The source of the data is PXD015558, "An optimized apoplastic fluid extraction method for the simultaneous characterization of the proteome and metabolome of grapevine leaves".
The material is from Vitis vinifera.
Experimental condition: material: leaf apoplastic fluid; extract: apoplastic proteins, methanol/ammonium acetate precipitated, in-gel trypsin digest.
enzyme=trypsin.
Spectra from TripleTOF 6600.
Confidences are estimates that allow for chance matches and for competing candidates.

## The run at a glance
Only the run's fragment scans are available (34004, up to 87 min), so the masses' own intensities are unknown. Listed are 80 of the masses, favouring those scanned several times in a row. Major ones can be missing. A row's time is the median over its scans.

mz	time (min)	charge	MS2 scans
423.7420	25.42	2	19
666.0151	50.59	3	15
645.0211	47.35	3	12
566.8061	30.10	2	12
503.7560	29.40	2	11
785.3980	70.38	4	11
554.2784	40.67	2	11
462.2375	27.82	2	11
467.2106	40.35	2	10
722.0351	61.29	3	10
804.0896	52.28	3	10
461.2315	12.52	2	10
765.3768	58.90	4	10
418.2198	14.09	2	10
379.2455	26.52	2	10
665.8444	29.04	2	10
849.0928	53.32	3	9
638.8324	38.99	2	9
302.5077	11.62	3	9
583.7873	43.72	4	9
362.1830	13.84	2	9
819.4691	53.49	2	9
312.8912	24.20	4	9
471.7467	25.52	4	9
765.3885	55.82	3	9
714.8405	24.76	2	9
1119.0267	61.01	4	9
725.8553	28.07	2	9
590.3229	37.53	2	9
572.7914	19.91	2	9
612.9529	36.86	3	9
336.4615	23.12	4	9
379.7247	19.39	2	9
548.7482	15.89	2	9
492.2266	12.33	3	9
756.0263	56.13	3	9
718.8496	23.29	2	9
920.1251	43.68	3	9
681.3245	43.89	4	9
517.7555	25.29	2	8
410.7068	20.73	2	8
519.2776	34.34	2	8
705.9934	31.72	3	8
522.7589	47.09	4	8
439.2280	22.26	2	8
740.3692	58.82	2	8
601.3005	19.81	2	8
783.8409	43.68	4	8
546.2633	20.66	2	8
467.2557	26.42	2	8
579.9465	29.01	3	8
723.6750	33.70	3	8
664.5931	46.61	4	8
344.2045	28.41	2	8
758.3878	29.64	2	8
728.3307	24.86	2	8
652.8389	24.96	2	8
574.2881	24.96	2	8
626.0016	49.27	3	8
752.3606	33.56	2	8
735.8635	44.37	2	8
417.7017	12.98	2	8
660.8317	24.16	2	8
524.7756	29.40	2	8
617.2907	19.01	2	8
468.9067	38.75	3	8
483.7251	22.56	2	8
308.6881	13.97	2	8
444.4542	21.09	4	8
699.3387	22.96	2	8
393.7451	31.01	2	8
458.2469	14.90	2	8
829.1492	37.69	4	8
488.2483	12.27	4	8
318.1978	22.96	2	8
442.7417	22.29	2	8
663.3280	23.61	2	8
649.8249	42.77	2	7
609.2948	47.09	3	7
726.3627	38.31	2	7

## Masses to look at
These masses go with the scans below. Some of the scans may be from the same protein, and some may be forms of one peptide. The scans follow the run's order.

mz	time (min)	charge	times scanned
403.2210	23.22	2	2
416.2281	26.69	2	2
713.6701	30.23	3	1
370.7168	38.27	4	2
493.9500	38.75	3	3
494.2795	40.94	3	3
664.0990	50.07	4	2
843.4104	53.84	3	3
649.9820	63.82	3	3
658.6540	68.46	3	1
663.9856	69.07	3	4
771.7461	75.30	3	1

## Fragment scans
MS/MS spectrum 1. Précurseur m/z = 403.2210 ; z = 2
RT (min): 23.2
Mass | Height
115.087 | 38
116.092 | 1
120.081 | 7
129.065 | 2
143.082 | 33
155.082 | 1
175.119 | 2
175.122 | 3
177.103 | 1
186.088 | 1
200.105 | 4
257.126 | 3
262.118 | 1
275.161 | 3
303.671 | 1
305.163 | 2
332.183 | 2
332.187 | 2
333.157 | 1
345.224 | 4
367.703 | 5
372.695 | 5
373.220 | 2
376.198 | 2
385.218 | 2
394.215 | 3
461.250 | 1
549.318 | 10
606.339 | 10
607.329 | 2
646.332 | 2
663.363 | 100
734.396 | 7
Assignments: {"a2": 115.087, "a2 13C": 116.092, "imm F": 120.081, "internal-AG": 129.065, "b2": 143.082, "y1": 175.119, "internal-AGG": 186.088, "b3": 200.105, "b4": 257.126, "internal-GGF": 262.118, "y5^2": 275.161, "y6^2": 303.671, "y7^2": 332.183, "internal-AGGF": 333.157, "y3": 345.224, "y8^2": 367.703, "y4-NH3": 385.218, "parent-H2O^2": 394.215, "y5": 549.318, "y6": 606.339, "y7-NH3": 646.332, "y7": 663.363, "y8": 734.396}
Candidate: AAGGFGGIR
Match probability: 99%
Protein: L-ascorbate oxidase-like (VitviT2T_026951, A0ABY9DNC4)

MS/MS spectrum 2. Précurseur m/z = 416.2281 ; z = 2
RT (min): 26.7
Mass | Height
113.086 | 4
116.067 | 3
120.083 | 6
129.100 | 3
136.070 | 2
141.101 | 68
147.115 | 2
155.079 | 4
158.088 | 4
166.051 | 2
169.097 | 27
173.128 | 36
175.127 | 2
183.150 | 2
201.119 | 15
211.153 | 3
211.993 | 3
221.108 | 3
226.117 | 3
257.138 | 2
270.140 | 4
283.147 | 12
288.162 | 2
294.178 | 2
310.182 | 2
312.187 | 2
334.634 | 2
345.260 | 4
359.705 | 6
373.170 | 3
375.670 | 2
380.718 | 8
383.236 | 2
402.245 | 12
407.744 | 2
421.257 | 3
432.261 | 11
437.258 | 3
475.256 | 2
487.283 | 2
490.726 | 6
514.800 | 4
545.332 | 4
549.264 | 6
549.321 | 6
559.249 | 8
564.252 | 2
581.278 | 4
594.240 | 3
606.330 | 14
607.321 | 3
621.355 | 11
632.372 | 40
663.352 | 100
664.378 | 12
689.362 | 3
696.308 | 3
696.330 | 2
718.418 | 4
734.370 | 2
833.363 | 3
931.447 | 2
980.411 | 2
Compared with scan 1, the neutral mass is about 26.01 Da heavier. The peaks in common include that scan's y5, y6 and y7. Moved by the same mass: scan 1's b2 to 169.097, b3 to 226.117, b4 to 283.147.
Assignments: {"imm F": 120.083, "a2": 141.101, "y1-NH3": 158.088, "b2": 169.097, "b3": 226.117, "b4": 283.147, "y4": 402.245, "y5": 549.321, "y6": 606.330, "y7": 663.352}
Candidate: (+26)-AAGGFGGIR
Match probability: 85%
Protein: L-ascorbate oxidase-like (VitviT2T_026951, A0ABY9DNC4)

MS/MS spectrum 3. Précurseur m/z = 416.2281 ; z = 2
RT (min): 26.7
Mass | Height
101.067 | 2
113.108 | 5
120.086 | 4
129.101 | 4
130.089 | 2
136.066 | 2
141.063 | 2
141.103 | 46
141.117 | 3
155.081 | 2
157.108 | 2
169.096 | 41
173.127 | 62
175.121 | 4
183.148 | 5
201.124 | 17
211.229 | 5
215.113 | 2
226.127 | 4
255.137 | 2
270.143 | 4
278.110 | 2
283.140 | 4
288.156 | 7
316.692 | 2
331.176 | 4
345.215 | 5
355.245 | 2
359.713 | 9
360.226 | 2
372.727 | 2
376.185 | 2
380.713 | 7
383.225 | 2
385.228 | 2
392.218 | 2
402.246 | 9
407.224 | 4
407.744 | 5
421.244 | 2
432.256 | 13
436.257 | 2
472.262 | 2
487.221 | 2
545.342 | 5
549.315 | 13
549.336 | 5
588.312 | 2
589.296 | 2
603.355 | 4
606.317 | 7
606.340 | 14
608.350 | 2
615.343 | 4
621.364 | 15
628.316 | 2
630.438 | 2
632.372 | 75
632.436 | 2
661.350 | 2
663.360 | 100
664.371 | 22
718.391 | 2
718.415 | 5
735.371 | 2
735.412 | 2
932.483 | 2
The same precursor as scan 2 and at about the same time. Shared peaks include scan 2's b2, b4, y4, y5, y6 and y7.
Assignments: {"a2": 141.103, "y1-H2O": 157.108, "b2": 169.096, "y1": 175.121, "b3": 226.127, "b4": 283.140, "y3": 345.215, "y4-NH3": 385.228, "y4": 402.246, "parent-H2O^2": 407.224, "b6": 487.221, "y5": 549.315, "y6-NH3": 589.296, "y6": 606.340, "y7": 663.360, "y7 13C": 664.371}
Candidate: (+26)-AAGGFGGIR
Match probability: 80%
Protein: L-ascorbate oxidase-like (VitviT2T_026951, A0ABY9DNC4), if the peptide is right

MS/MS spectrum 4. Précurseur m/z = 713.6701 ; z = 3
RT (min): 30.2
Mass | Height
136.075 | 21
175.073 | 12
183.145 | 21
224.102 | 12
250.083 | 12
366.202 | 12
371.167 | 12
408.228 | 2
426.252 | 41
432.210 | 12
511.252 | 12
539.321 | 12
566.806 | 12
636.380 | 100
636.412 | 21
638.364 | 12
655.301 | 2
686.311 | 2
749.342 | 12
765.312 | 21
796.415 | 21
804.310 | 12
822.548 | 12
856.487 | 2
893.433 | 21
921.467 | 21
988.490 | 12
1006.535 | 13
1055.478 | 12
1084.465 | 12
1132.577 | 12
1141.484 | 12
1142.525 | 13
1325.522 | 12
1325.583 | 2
Assignments: {"b2^2": 136.075, "internal-C(cam)PI": 371.167, "y4-H2O": 408.228, "y4": 426.252, "y5": 539.321, "y6": 636.380, "b6": 765.312, "y7": 796.415, "b7-H2O": 804.310, "b9": 1084.465, "b10": 1141.484, "b12-H2O": 1325.583}
Candidate: RNSYEDGVYGTTC(cam)PIPPGR
Match probability: 90%
Protein: L-ascorbate oxidase-like (VitviT2T_026951, A0ABY9DNC4)

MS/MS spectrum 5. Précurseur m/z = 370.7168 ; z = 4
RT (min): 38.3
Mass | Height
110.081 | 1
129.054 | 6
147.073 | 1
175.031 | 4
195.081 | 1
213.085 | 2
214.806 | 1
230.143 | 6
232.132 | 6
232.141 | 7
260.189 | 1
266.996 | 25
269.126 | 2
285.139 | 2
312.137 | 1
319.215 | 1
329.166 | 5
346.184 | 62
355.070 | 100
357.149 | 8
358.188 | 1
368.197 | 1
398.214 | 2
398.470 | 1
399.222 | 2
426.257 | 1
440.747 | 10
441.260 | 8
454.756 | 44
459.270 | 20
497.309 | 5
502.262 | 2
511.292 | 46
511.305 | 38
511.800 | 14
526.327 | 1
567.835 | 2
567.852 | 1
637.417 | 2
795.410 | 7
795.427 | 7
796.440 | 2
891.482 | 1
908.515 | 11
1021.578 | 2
Assignments: {"internal-PD": 213.085, "y4^2": 230.143, "y2": 232.141, "internal-HF": 285.139, "y3-NH3": 329.166, "y3": 346.184, "b7^2": 398.214, "internal-DGIL": 399.222, "y4-H2O": 441.260, "b8^2": 454.756, "y4": 459.270, "b9^2": 511.292, "b9^2 13C": 511.800, "b4": 526.327, "b10^2": 567.835, "b7": 795.410, "b8-NH3": 891.482, "b8": 908.515, "b9": 1021.578}
Candidate: KLHFPDGILINGR
Match probability: 99%
Protein: L-ascorbate oxidase-like (VitviT2T_026951, A0ABY9DNC4)

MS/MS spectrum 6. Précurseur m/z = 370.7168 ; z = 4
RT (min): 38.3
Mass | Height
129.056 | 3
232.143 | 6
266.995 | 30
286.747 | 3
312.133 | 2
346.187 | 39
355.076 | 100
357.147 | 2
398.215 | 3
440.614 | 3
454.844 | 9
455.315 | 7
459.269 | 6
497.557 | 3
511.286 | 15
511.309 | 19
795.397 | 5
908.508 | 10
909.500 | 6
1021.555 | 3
Same precursor as scan 5 and at about the same time. The peaks in common include scan 5's b7, b7^2, b8, b9^2, y2, y3 and y4.
Assignments: {"y2": 232.143, "y3": 346.187, "b7^2": 398.215, "y4": 459.269, "b9^2": 511.286, "b7": 795.397, "b8": 908.508, "b8 13C": 909.500}
Candidate: KLHFPDGILINGR
Match probability: 90%
Protein: L-ascorbate oxidase-like (VitviT2T_026951, A0ABY9DNC4)

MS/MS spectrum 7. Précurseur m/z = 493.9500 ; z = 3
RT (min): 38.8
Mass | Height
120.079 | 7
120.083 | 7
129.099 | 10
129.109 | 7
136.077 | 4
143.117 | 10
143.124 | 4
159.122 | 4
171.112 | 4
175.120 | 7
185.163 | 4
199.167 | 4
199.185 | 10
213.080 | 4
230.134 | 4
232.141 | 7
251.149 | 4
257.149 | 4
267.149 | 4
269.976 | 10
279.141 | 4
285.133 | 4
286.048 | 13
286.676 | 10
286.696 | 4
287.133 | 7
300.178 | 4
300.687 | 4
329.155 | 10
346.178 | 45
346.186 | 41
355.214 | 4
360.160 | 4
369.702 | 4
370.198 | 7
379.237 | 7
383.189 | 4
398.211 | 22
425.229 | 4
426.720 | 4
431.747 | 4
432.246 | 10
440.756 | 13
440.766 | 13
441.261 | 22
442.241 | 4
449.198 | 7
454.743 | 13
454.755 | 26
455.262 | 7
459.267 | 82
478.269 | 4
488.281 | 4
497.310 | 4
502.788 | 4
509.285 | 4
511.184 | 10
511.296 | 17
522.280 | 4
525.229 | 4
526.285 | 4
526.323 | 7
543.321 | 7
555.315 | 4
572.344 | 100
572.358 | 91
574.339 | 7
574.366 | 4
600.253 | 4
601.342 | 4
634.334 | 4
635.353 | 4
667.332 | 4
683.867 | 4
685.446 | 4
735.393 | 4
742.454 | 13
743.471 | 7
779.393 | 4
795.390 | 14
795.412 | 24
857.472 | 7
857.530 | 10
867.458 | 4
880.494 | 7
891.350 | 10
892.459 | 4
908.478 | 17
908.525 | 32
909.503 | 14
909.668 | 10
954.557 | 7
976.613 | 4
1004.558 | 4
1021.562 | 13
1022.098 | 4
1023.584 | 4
Same neutral mass as scan 5, in a different charge state and at about the same time. Recurring here: scan 5's b7, b7^2, b8^2, b9, b9^2, y2, y3 and y4.
Assignments: {"imm F": 120.083, "internal-GI-CO": 143.117, "internal-GI": 171.112, "y1": 175.120, "y4^2": 230.134, "y2": 232.141, "internal-LH": 251.149, "internal-HF": 285.133, "y5^2": 286.676, "y3-NH3": 329.155, "y3": 346.186, "internal-FPD": 360.160, "b6^2": 369.702, "b3": 379.237, "internal-PDGI": 383.189, "b7^2": 398.211, "y4-H2O": 441.261, "y4-NH3": 442.241, "b8^2": 454.755, "b8^2 13C": 455.262, "y4": 459.267, "parent-NH3^3": 488.281, "b9-NH3^2": 502.788, "b4-NH3": 509.285, "b9^2": 511.296, "b4": 526.323, "y5-NH3": 555.315, "y5": 572.358, "y6": 685.446, "y7": 742.454, "b7": 795.412, "y8": 857.472, "a8": 880.494, "b8": 908.478, "y9": 954.557, "b9-NH3": 1004.558, "b9": 1021.562}
Candidate: KLHFPDGILINGR
Match probability: 90%
Protein: L-ascorbate oxidase-like (VitviT2T_026951, A0ABY9DNC4)

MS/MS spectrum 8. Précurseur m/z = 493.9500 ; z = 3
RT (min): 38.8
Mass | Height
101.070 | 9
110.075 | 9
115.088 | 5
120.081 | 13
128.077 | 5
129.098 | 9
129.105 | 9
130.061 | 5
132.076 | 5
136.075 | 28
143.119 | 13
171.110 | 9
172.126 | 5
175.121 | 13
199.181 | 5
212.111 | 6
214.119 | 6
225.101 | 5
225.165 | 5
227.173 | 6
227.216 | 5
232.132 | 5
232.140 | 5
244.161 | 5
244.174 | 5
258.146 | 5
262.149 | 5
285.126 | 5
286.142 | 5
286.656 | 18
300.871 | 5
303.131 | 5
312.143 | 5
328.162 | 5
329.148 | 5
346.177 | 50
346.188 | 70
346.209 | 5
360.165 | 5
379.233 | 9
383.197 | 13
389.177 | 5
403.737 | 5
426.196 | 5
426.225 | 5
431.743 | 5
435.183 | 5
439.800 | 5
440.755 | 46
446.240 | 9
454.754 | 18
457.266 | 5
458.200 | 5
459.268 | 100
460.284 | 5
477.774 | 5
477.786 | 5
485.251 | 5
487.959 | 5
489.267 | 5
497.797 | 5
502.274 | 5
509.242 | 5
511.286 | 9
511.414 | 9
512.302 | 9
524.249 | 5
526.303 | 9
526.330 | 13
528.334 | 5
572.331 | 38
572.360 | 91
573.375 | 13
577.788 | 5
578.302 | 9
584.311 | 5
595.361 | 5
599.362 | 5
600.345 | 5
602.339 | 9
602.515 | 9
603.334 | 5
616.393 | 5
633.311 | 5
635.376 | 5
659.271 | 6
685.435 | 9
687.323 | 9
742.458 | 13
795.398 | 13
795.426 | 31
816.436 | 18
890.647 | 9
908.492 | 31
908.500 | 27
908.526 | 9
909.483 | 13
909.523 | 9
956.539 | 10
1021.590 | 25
The same precursor as scan 7 and at about the same time. The peaks in common include that scan's b9^2, y1, y2, y3, y4, y5, y6 and y7.
Assignments: {"imm F": 120.081, "internal-GI-CO": 143.119, "internal-GI": 171.110, "y1": 175.121, "internal-IL-CO": 199.181, "b2-NH3": 225.165, "internal-IL": 227.173, "y2": 232.140, "internal-DGI": 286.142, "y3-NH3": 329.148, "y3": 346.188, "b3": 379.233, "internal-PDGI": 383.197, "b8-NH3^2": 446.240, "b8^2": 454.754, "y4": 459.268, "y9^2": 477.774, "parent-H2O^3": 487.959, "b9-H2O^2": 502.274, "b9^2": 511.286, "b4": 526.303, "y5": 572.360, "y6": 685.435, "y7": 742.458, "b7": 795.426, "b8": 908.500, "b9": 1021.590}
Candidate: KLHFPDGILINGR
Match probability: 90%
Protein: L-ascorbate oxidase-like (VitviT2T_026951, A0ABY9DNC4)

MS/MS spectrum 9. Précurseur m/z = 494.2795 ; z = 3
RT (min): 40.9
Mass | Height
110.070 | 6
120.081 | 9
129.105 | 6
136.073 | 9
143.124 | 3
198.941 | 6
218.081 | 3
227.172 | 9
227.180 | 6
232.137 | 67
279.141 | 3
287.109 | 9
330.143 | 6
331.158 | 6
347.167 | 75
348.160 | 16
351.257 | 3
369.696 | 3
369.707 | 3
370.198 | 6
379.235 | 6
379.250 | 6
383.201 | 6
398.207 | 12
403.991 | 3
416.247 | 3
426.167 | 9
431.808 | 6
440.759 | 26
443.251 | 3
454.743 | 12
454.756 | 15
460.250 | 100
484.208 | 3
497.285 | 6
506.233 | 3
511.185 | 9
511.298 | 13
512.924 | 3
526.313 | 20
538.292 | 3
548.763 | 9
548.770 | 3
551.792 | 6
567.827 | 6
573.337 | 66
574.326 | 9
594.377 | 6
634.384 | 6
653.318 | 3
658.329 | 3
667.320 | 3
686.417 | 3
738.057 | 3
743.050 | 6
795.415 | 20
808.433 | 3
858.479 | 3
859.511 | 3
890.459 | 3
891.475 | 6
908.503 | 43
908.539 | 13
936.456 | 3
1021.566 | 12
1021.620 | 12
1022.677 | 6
Relative to scan 5, the neutral mass is about 0.98 Da heavier. Recurring here: that scan's b7, b7^2, b8, b8^2, b9, b9^2, b10^2 and y2. Moved by the same mass: scan 5's y3 to 347.167, y4 to 460.250.
Assignments: {"imm H": 110.070, "imm F": 120.081, "internal-IL": 227.172, "y2": 232.137, "y3-NH3": 330.143, "y3": 347.167, "a3": 351.257, "b6^2": 369.696, "b3": 379.250, "b7^2": 398.207, "b8^2": 454.756, "y4": 460.250, "b9^2": 511.298, "b4": 526.313, "y10^2": 551.792, "b10^2": 567.827, "y5": 573.337, "y6": 686.417, "b7": 795.415, "y8": 858.479, "b8-H2O": 890.459, "b8-NH3": 891.475, "b8": 908.503, "b9": 1021.566}
Candidate: KLHFPDGILIN(deam)GR
Match probability: 99%
Protein: L-ascorbate oxidase-like (VitviT2T_026951, A0ABY9DNC4)

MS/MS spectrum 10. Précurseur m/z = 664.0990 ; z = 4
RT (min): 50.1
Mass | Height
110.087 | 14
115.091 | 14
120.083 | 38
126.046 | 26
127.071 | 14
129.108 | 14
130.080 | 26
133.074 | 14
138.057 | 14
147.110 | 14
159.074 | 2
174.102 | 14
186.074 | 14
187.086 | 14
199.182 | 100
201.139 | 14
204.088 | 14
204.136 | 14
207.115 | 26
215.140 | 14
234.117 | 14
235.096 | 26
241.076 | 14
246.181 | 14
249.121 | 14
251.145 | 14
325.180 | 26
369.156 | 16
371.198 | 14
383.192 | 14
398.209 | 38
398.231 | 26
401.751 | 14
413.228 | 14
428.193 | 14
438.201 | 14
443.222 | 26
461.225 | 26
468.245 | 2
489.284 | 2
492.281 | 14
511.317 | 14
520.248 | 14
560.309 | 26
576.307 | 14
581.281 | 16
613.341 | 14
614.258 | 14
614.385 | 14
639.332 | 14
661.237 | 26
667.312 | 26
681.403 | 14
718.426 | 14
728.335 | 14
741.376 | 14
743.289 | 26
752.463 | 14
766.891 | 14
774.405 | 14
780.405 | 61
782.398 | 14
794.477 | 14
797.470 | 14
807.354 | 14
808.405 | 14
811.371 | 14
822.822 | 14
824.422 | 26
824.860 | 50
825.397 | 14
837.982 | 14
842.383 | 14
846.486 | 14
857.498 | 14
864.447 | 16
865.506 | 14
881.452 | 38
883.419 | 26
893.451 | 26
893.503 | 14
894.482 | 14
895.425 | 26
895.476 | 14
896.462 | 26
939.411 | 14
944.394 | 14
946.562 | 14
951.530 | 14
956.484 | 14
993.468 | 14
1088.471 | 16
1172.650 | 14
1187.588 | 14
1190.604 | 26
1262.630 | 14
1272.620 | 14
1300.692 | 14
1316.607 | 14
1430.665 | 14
Assignments: {"imm F": 120.083, "y1": 147.110, "y2": 204.136, "b2": 251.145, "internal-PDGI": 383.192, "b3": 398.209, "y4-H2O": 443.222, "y4": 461.225, "y5": 560.309, "b11-NH3^2": 581.281, "b6": 667.312, "y15^2": 766.891, "b7": 780.405, "y7": 808.405, "y16^2": 824.422, "b8": 893.503, "y8": 895.476, "y12": 1262.630}
Candidate: LHFPDGILIN(deam)GRGPNGVSFTVEQGK
Match probability: 75%
Alternatives: LHFPDGILINGRGPN(deam)GVSFTVEQGK, probability 15%
Protein: L-ascorbate oxidase-like (VitviT2T_026951, A0ABY9DNC4)

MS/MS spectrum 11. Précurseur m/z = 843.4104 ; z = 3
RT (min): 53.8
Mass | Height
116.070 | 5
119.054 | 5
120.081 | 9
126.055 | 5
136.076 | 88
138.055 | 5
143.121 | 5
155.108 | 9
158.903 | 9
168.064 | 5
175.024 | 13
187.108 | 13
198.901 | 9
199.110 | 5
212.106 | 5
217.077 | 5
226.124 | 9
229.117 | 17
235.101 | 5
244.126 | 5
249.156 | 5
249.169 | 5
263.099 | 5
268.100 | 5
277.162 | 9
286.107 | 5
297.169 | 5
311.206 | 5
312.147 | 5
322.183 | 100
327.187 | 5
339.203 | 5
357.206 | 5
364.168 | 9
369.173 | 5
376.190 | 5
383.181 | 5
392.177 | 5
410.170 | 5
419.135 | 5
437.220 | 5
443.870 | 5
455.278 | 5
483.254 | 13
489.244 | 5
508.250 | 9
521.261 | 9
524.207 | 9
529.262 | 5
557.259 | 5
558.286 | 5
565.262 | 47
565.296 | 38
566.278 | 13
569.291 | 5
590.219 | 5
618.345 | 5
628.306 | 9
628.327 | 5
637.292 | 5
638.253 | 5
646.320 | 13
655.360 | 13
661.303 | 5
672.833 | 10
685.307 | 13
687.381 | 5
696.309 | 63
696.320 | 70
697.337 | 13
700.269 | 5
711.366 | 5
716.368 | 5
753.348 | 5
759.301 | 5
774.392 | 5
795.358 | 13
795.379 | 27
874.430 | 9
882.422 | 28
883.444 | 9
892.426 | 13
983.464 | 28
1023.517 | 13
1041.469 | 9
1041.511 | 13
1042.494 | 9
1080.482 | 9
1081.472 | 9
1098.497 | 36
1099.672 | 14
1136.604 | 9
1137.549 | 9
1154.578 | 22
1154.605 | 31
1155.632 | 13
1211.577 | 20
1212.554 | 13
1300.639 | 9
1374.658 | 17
Assignments: {"imm F": 120.081, "imm Y": 136.076, "internal-SV": 187.108, "internal-PT": 199.110, "internal-NP": 212.106, "internal-DT": 217.077, "b3-H2O": 226.124, "internal-LD": 229.117, "b3": 244.126, "internal-DF": 263.099, "y2": 322.183, "b4-H2O": 339.203, "b4": 357.206, "internal-YLD": 392.177, "y3": 437.220, "internal-PTGGGI": 483.254, "y4": 508.250, "b6": 558.286, "y5": 565.262, "y6": 696.309, "y7": 795.379, "y8": 882.422, "y9": 983.464, "b12-H2O": 1023.517, "b12": 1041.511, "y10-H2O": 1080.482, "y10-NH3": 1081.472, "y10": 1098.497, "b13-H2O": 1136.604, "b13-NH3": 1137.549, "b13": 1154.578, "y11": 1211.577, "b14-NH3": 1300.639, "y12": 1374.658}
Candidate: VGSISNNPTGGGIYLDTSVMGADFR
Match probability: 99%
Protein: a variant or close relative of L-ascorbate oxidase-like (VitviT2T_026951, A0ABY9DNC4)

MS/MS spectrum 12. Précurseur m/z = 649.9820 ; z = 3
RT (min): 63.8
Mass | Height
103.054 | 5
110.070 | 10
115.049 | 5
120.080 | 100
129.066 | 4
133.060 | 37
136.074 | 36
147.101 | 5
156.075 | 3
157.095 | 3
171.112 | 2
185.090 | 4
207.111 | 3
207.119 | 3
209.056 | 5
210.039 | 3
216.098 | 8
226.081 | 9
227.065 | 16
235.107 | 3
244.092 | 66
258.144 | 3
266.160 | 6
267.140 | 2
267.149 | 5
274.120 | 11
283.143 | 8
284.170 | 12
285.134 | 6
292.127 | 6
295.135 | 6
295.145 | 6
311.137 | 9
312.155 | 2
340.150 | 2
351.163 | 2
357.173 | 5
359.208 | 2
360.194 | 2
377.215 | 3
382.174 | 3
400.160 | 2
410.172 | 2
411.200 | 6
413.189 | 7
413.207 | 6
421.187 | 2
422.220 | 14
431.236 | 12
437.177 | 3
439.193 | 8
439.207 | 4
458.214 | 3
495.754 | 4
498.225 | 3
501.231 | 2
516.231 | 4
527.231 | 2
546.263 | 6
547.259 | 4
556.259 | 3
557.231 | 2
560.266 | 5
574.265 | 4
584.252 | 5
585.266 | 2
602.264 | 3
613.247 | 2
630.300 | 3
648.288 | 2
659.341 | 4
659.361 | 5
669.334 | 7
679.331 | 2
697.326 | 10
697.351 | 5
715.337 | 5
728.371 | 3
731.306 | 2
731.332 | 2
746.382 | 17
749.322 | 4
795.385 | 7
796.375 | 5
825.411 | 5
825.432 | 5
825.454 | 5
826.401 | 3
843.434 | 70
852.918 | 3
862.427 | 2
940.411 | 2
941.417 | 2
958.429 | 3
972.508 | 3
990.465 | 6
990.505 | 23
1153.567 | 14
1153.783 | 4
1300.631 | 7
Assignments: {"imm H": 110.070, "imm F": 120.080, "imm Y": 136.074, "internal-PS-CO": 157.095, "internal-IG": 171.112, "internal-PS": 185.090, "internal-SF-CO": 207.111, "a2": 216.098, "b2-H2O": 226.081, "b2-NH3": 227.065, "internal-SF": 235.107, "b2": 244.092, "internal-IGS": 258.144, "y2-H2O": 266.160, "y2-NH3": 267.149, "internal-GSF-H2O": 274.120, "internal-FY-CO": 283.143, "y2": 284.170, "internal-FH": 285.134, "internal-GSF": 292.127, "internal-FF": 295.145, "internal-FY": 311.137, "b3-NH3": 340.150, "b3": 357.173, "internal-SFF": 382.174, "internal-DFH": 400.160, "y7-H2O^2": 413.207, "y7^2": 422.220, "y3": 431.236, "internal-GSFF": 439.193, "y8^2": 495.754, "b5": 501.231, "y4": 546.263, "y4 13C": 547.259, "internal-PSLDF": 560.266, "b6-H2O": 630.300, "b6": 648.288, "y5": 659.361, "internal-PSLDFH": 697.326, "y11-H2O^2": 715.337, "y6-H2O": 728.371, "y6": 746.382, "y13^2": 796.375, "y7-H2O": 825.432, "y7-NH3": 826.401, "y7": 843.434, "y14^2": 852.918, "b8-H2O": 940.411, "b8-NH3": 941.417, "b8": 958.429, "y8-H2O": 972.508, "y8": 990.505, "y9": 1153.567, "y10": 1300.631}
Candidate: DQIGSFFYFPSLDFHK
Match probability: 99%
Protein: L-ascorbate oxidase-like (VitviT2T_026951, A0ABY9DNC4)

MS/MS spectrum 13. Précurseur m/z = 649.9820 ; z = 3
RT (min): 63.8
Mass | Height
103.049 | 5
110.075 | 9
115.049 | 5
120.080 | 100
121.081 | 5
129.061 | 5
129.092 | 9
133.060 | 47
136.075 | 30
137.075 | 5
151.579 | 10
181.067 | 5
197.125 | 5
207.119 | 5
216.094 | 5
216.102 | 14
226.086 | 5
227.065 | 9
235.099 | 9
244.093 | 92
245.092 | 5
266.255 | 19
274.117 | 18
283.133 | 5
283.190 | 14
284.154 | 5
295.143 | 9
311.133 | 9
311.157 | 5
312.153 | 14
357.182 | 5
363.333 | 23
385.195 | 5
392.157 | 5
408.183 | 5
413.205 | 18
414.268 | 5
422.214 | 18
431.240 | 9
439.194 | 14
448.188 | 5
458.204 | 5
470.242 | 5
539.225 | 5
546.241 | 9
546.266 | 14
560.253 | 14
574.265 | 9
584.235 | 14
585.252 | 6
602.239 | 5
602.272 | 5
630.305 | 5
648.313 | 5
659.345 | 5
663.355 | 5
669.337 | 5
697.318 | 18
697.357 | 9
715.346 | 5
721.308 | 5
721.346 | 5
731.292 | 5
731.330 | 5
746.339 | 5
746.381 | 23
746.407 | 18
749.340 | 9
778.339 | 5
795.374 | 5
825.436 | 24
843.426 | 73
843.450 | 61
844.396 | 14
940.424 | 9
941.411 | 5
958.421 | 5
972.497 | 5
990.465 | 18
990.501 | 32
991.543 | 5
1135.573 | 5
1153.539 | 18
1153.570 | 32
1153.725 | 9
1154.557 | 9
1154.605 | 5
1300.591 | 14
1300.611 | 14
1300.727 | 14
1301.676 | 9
Same precursor as scan 12 and at about the same time. Recurring here: that scan's y4, y5, y6, y7, y7^2, y8, y9 and y10.
Assignments: {"imm F": 120.080, "imm F 13C": 121.081, "imm Y": 136.075, "a2": 216.094, "b2-H2O": 226.086, "b2-NH3": 227.065, "b2": 244.093, "internal-FF": 295.143, "b3": 357.182, "y7-H2O^2": 413.205, "y7^2": 422.214, "y3": 431.240, "internal-GSFF": 439.194, "internal-FFY": 458.204, "y4": 546.266, "b6-H2O": 630.305, "b6": 648.313, "y5": 659.345, "y11-H2O^2": 715.346, "y6": 746.381, "b7-NH3": 778.339, "b7": 795.374, "y7-H2O": 825.436, "y7": 843.426, "y14-NH3^2": 844.396, "b8-H2O": 940.424, "b8-NH3": 941.411, "b8": 958.421, "y8-H2O": 972.497, "y8": 990.501, "y9-H2O": 1135.573, "y9": 1153.570, "y9 13C": 1154.557, "y10": 1300.611}
Candidate: DQIGSFFYFPSLDFHK
Match probability: 99%
Protein: L-ascorbate oxidase-like (VitviT2T_026951, A0ABY9DNC4)

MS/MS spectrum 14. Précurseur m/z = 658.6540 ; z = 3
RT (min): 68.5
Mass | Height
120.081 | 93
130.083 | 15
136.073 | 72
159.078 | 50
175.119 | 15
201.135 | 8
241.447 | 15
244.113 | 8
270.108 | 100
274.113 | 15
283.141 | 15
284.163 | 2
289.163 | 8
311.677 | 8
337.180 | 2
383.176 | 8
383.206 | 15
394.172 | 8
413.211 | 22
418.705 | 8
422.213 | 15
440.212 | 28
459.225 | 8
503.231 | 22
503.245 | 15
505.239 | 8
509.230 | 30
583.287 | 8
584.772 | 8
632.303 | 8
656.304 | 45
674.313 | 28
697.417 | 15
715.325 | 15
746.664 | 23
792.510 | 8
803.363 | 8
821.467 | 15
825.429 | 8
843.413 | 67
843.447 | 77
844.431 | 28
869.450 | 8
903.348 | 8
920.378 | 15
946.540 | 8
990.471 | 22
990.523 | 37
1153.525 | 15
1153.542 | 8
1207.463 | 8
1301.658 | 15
Relative to scan 12, this peptide measures about 26.02 Da heavier. Shared peaks include that scan's y2, y7, y7^2, y8 and y9. Moved by the same mass: that scan's b2 to 270.108, b6 to 674.313.
Assignments: {"imm F": 120.081, "y1-NH3": 130.083, "imm Y": 136.073, "b2": 270.108, "y2": 284.163, "b3": 383.206, "y7-H2O^2": 413.211, "y7^2": 422.213, "b4": 440.212, "b5-H2O": 509.230, "b6-H2O": 656.304, "b6": 674.313, "y11-H2O^2": 715.325, "b7-H2O": 803.363, "y7-H2O": 825.429, "y7": 843.447, "y14-NH3^2": 844.431, "y8": 990.523, "y9": 1153.542}
Candidate: (+26)-DQIGSFFYFPSLDFHK
Match probability: 90%
Protein: L-ascorbate oxidase-like (VitviT2T_026951, A0ABY9DNC4)

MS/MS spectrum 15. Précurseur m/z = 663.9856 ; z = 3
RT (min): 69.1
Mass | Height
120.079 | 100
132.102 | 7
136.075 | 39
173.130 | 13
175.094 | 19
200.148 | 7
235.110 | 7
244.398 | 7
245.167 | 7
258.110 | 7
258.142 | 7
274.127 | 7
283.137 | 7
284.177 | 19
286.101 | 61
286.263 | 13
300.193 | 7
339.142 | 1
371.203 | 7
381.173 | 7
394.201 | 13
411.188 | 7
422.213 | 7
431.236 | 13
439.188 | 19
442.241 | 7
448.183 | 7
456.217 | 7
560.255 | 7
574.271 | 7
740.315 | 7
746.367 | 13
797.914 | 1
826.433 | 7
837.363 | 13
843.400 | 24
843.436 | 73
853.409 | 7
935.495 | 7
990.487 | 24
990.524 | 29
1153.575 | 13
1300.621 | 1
Compared with scan 12, this peptide measures about 42.01 Da heavier. The peaks in common include that scan's y2, y3, y6, y7, y7^2, y8, y9 and y10. Moved by the same mass: scan 12's b2 to 286.101.
Assignments: {"imm F": 120.079, "imm Y": 136.075, "internal-SF": 235.110, "a2": 258.110, "internal-IGS": 258.142, "y2": 284.177, "b2": 286.101, "a3": 371.203, "b3-H2O": 381.173, "y7^2": 422.213, "y3": 431.236, "b4-NH3": 439.188, "b4": 456.217, "y6": 746.367, "y7-NH3": 826.433, "b7": 837.363, "y7": 843.436, "y8": 990.487, "y9": 1153.575, "y10": 1300.621}
Candidate: (ac)-DQIGSFFYFPSLDFHK
Match probability: 85%
Protein: L-ascorbate oxidase-like (VitviT2T_026951, A0ABY9DNC4)

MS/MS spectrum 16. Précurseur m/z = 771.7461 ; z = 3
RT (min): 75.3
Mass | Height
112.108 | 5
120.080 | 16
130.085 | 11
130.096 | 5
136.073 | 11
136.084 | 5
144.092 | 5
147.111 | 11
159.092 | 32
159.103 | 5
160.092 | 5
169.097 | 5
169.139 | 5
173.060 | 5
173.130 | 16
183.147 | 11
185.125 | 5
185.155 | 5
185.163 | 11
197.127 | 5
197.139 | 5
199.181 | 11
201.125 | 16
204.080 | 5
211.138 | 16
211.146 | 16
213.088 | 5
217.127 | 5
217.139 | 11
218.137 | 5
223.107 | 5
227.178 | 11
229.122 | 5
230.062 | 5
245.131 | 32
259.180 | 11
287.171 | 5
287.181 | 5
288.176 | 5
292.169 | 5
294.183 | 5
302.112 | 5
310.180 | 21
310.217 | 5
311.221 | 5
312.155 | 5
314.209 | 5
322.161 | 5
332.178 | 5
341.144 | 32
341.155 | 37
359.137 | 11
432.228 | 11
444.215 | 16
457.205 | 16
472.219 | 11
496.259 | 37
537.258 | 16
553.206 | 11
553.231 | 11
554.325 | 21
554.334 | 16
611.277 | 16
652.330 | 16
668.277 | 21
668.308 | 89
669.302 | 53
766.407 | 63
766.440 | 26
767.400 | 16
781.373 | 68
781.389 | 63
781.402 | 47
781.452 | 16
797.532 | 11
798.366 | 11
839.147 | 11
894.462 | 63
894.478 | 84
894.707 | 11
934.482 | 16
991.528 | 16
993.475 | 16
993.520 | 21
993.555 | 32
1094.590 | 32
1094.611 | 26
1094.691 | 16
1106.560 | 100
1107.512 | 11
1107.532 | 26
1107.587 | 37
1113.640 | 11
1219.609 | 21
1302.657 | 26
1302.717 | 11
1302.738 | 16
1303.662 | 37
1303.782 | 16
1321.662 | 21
Assignments: {"imm F": 120.080, "y1-NH3": 130.085, "imm Y": 136.073, "y1": 147.111, "imm W": 159.092, "imm W 13C": 160.092, "internal-PA": 169.097, "internal-GD": 173.060, "internal-TV-CO": 173.130, "a2": 183.147, "internal-PV": 197.127, "internal-LI-CO": 199.181, "internal-TV": 201.125, "b2": 211.146, "internal-PD": 213.088, "internal-LI": 227.178, "internal-DI": 229.122, "internal-PF": 245.131, "y2-H2O": 292.169, "internal-PVP": 294.183, "internal-DW": 302.112, "y2": 310.180, "b3": 310.217, "internal-ITV": 314.209, "internal-DPAG": 341.144, "internal-GDW": 359.137, "internal-PFPD": 457.205, "internal-IGDW": 472.219, "y3": 496.259, "internal-PDPAGD": 553.231, "b5": 554.334, "y4": 611.277, "y5": 668.308, "y5 13C": 669.302, "b7": 766.407, "b7 13C": 767.400, "y6": 781.389, "y7": 894.478, "b9": 934.482, "b10": 991.528, "y18-H2O^2": 993.520, "y8": 993.555, "y9": 1094.590, "b11": 1106.560, "b12": 1219.609, "b13-H2O": 1302.657, "b13-H2O 13C": 1303.662}
Candidate: IPVPFPDPAGDITVLIGDWYK
Match probability: 99%
Protein: L-ascorbate oxidase-like (VitviT2T_026951, A0ABY9DNC4)

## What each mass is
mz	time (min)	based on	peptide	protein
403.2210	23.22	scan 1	AAGGFGGIR	L-ascorbate oxidase-like (A0ABY9DNC4)
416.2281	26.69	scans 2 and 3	(+26)-AAGGFGGIR	L-ascorbate oxidase-like (A0ABY9DNC4)
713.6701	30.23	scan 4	RNSYEDGVYGTTC(cam)PIPPGR	L-ascorbate oxidase-like (A0ABY9DNC4)
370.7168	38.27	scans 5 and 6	KLHFPDGILINGR	L-ascorbate oxidase-like (A0ABY9DNC4)
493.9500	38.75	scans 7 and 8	KLHFPDGILINGR	L-ascorbate oxidase-like (A0ABY9DNC4)
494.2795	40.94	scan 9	KLHFPDGILIN(deam)GR	L-ascorbate oxidase-like (A0ABY9DNC4)
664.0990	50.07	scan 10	LHFPDGILIN(deam)GRGPNGVSFTVEQGK (uncertain)	L-ascorbate oxidase-like (A0ABY9DNC4)
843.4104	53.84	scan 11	VGSISNNPTGGGIYLDTSVMGADFR	a variant or close relative of L-ascorbate oxidase-like (A0ABY9DNC4)
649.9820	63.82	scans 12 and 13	DQIGSFFYFPSLDFHK	L-ascorbate oxidase-like (A0ABY9DNC4)
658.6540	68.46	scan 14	(+26)-DQIGSFFYFPSLDFHK	L-ascorbate oxidase-like (A0ABY9DNC4)
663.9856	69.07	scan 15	(ac)-DQIGSFFYFPSLDFHK	L-ascorbate oxidase-like (A0ABY9DNC4)
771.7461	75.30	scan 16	IPVPFPDPAGDITVLIGDWYK	L-ascorbate oxidase-like (A0ABY9DNC4)

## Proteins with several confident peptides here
- Scans 1, 2, 4, 5, 6, 7, 8, 9, 10, 11, 12, 13, 14, 15 and 16: 7 peptides of L-ascorbate oxidase-like (VitviT2T_026951, A0ABY9DNC4) or of its close relatives. Scan 3 may belong here too.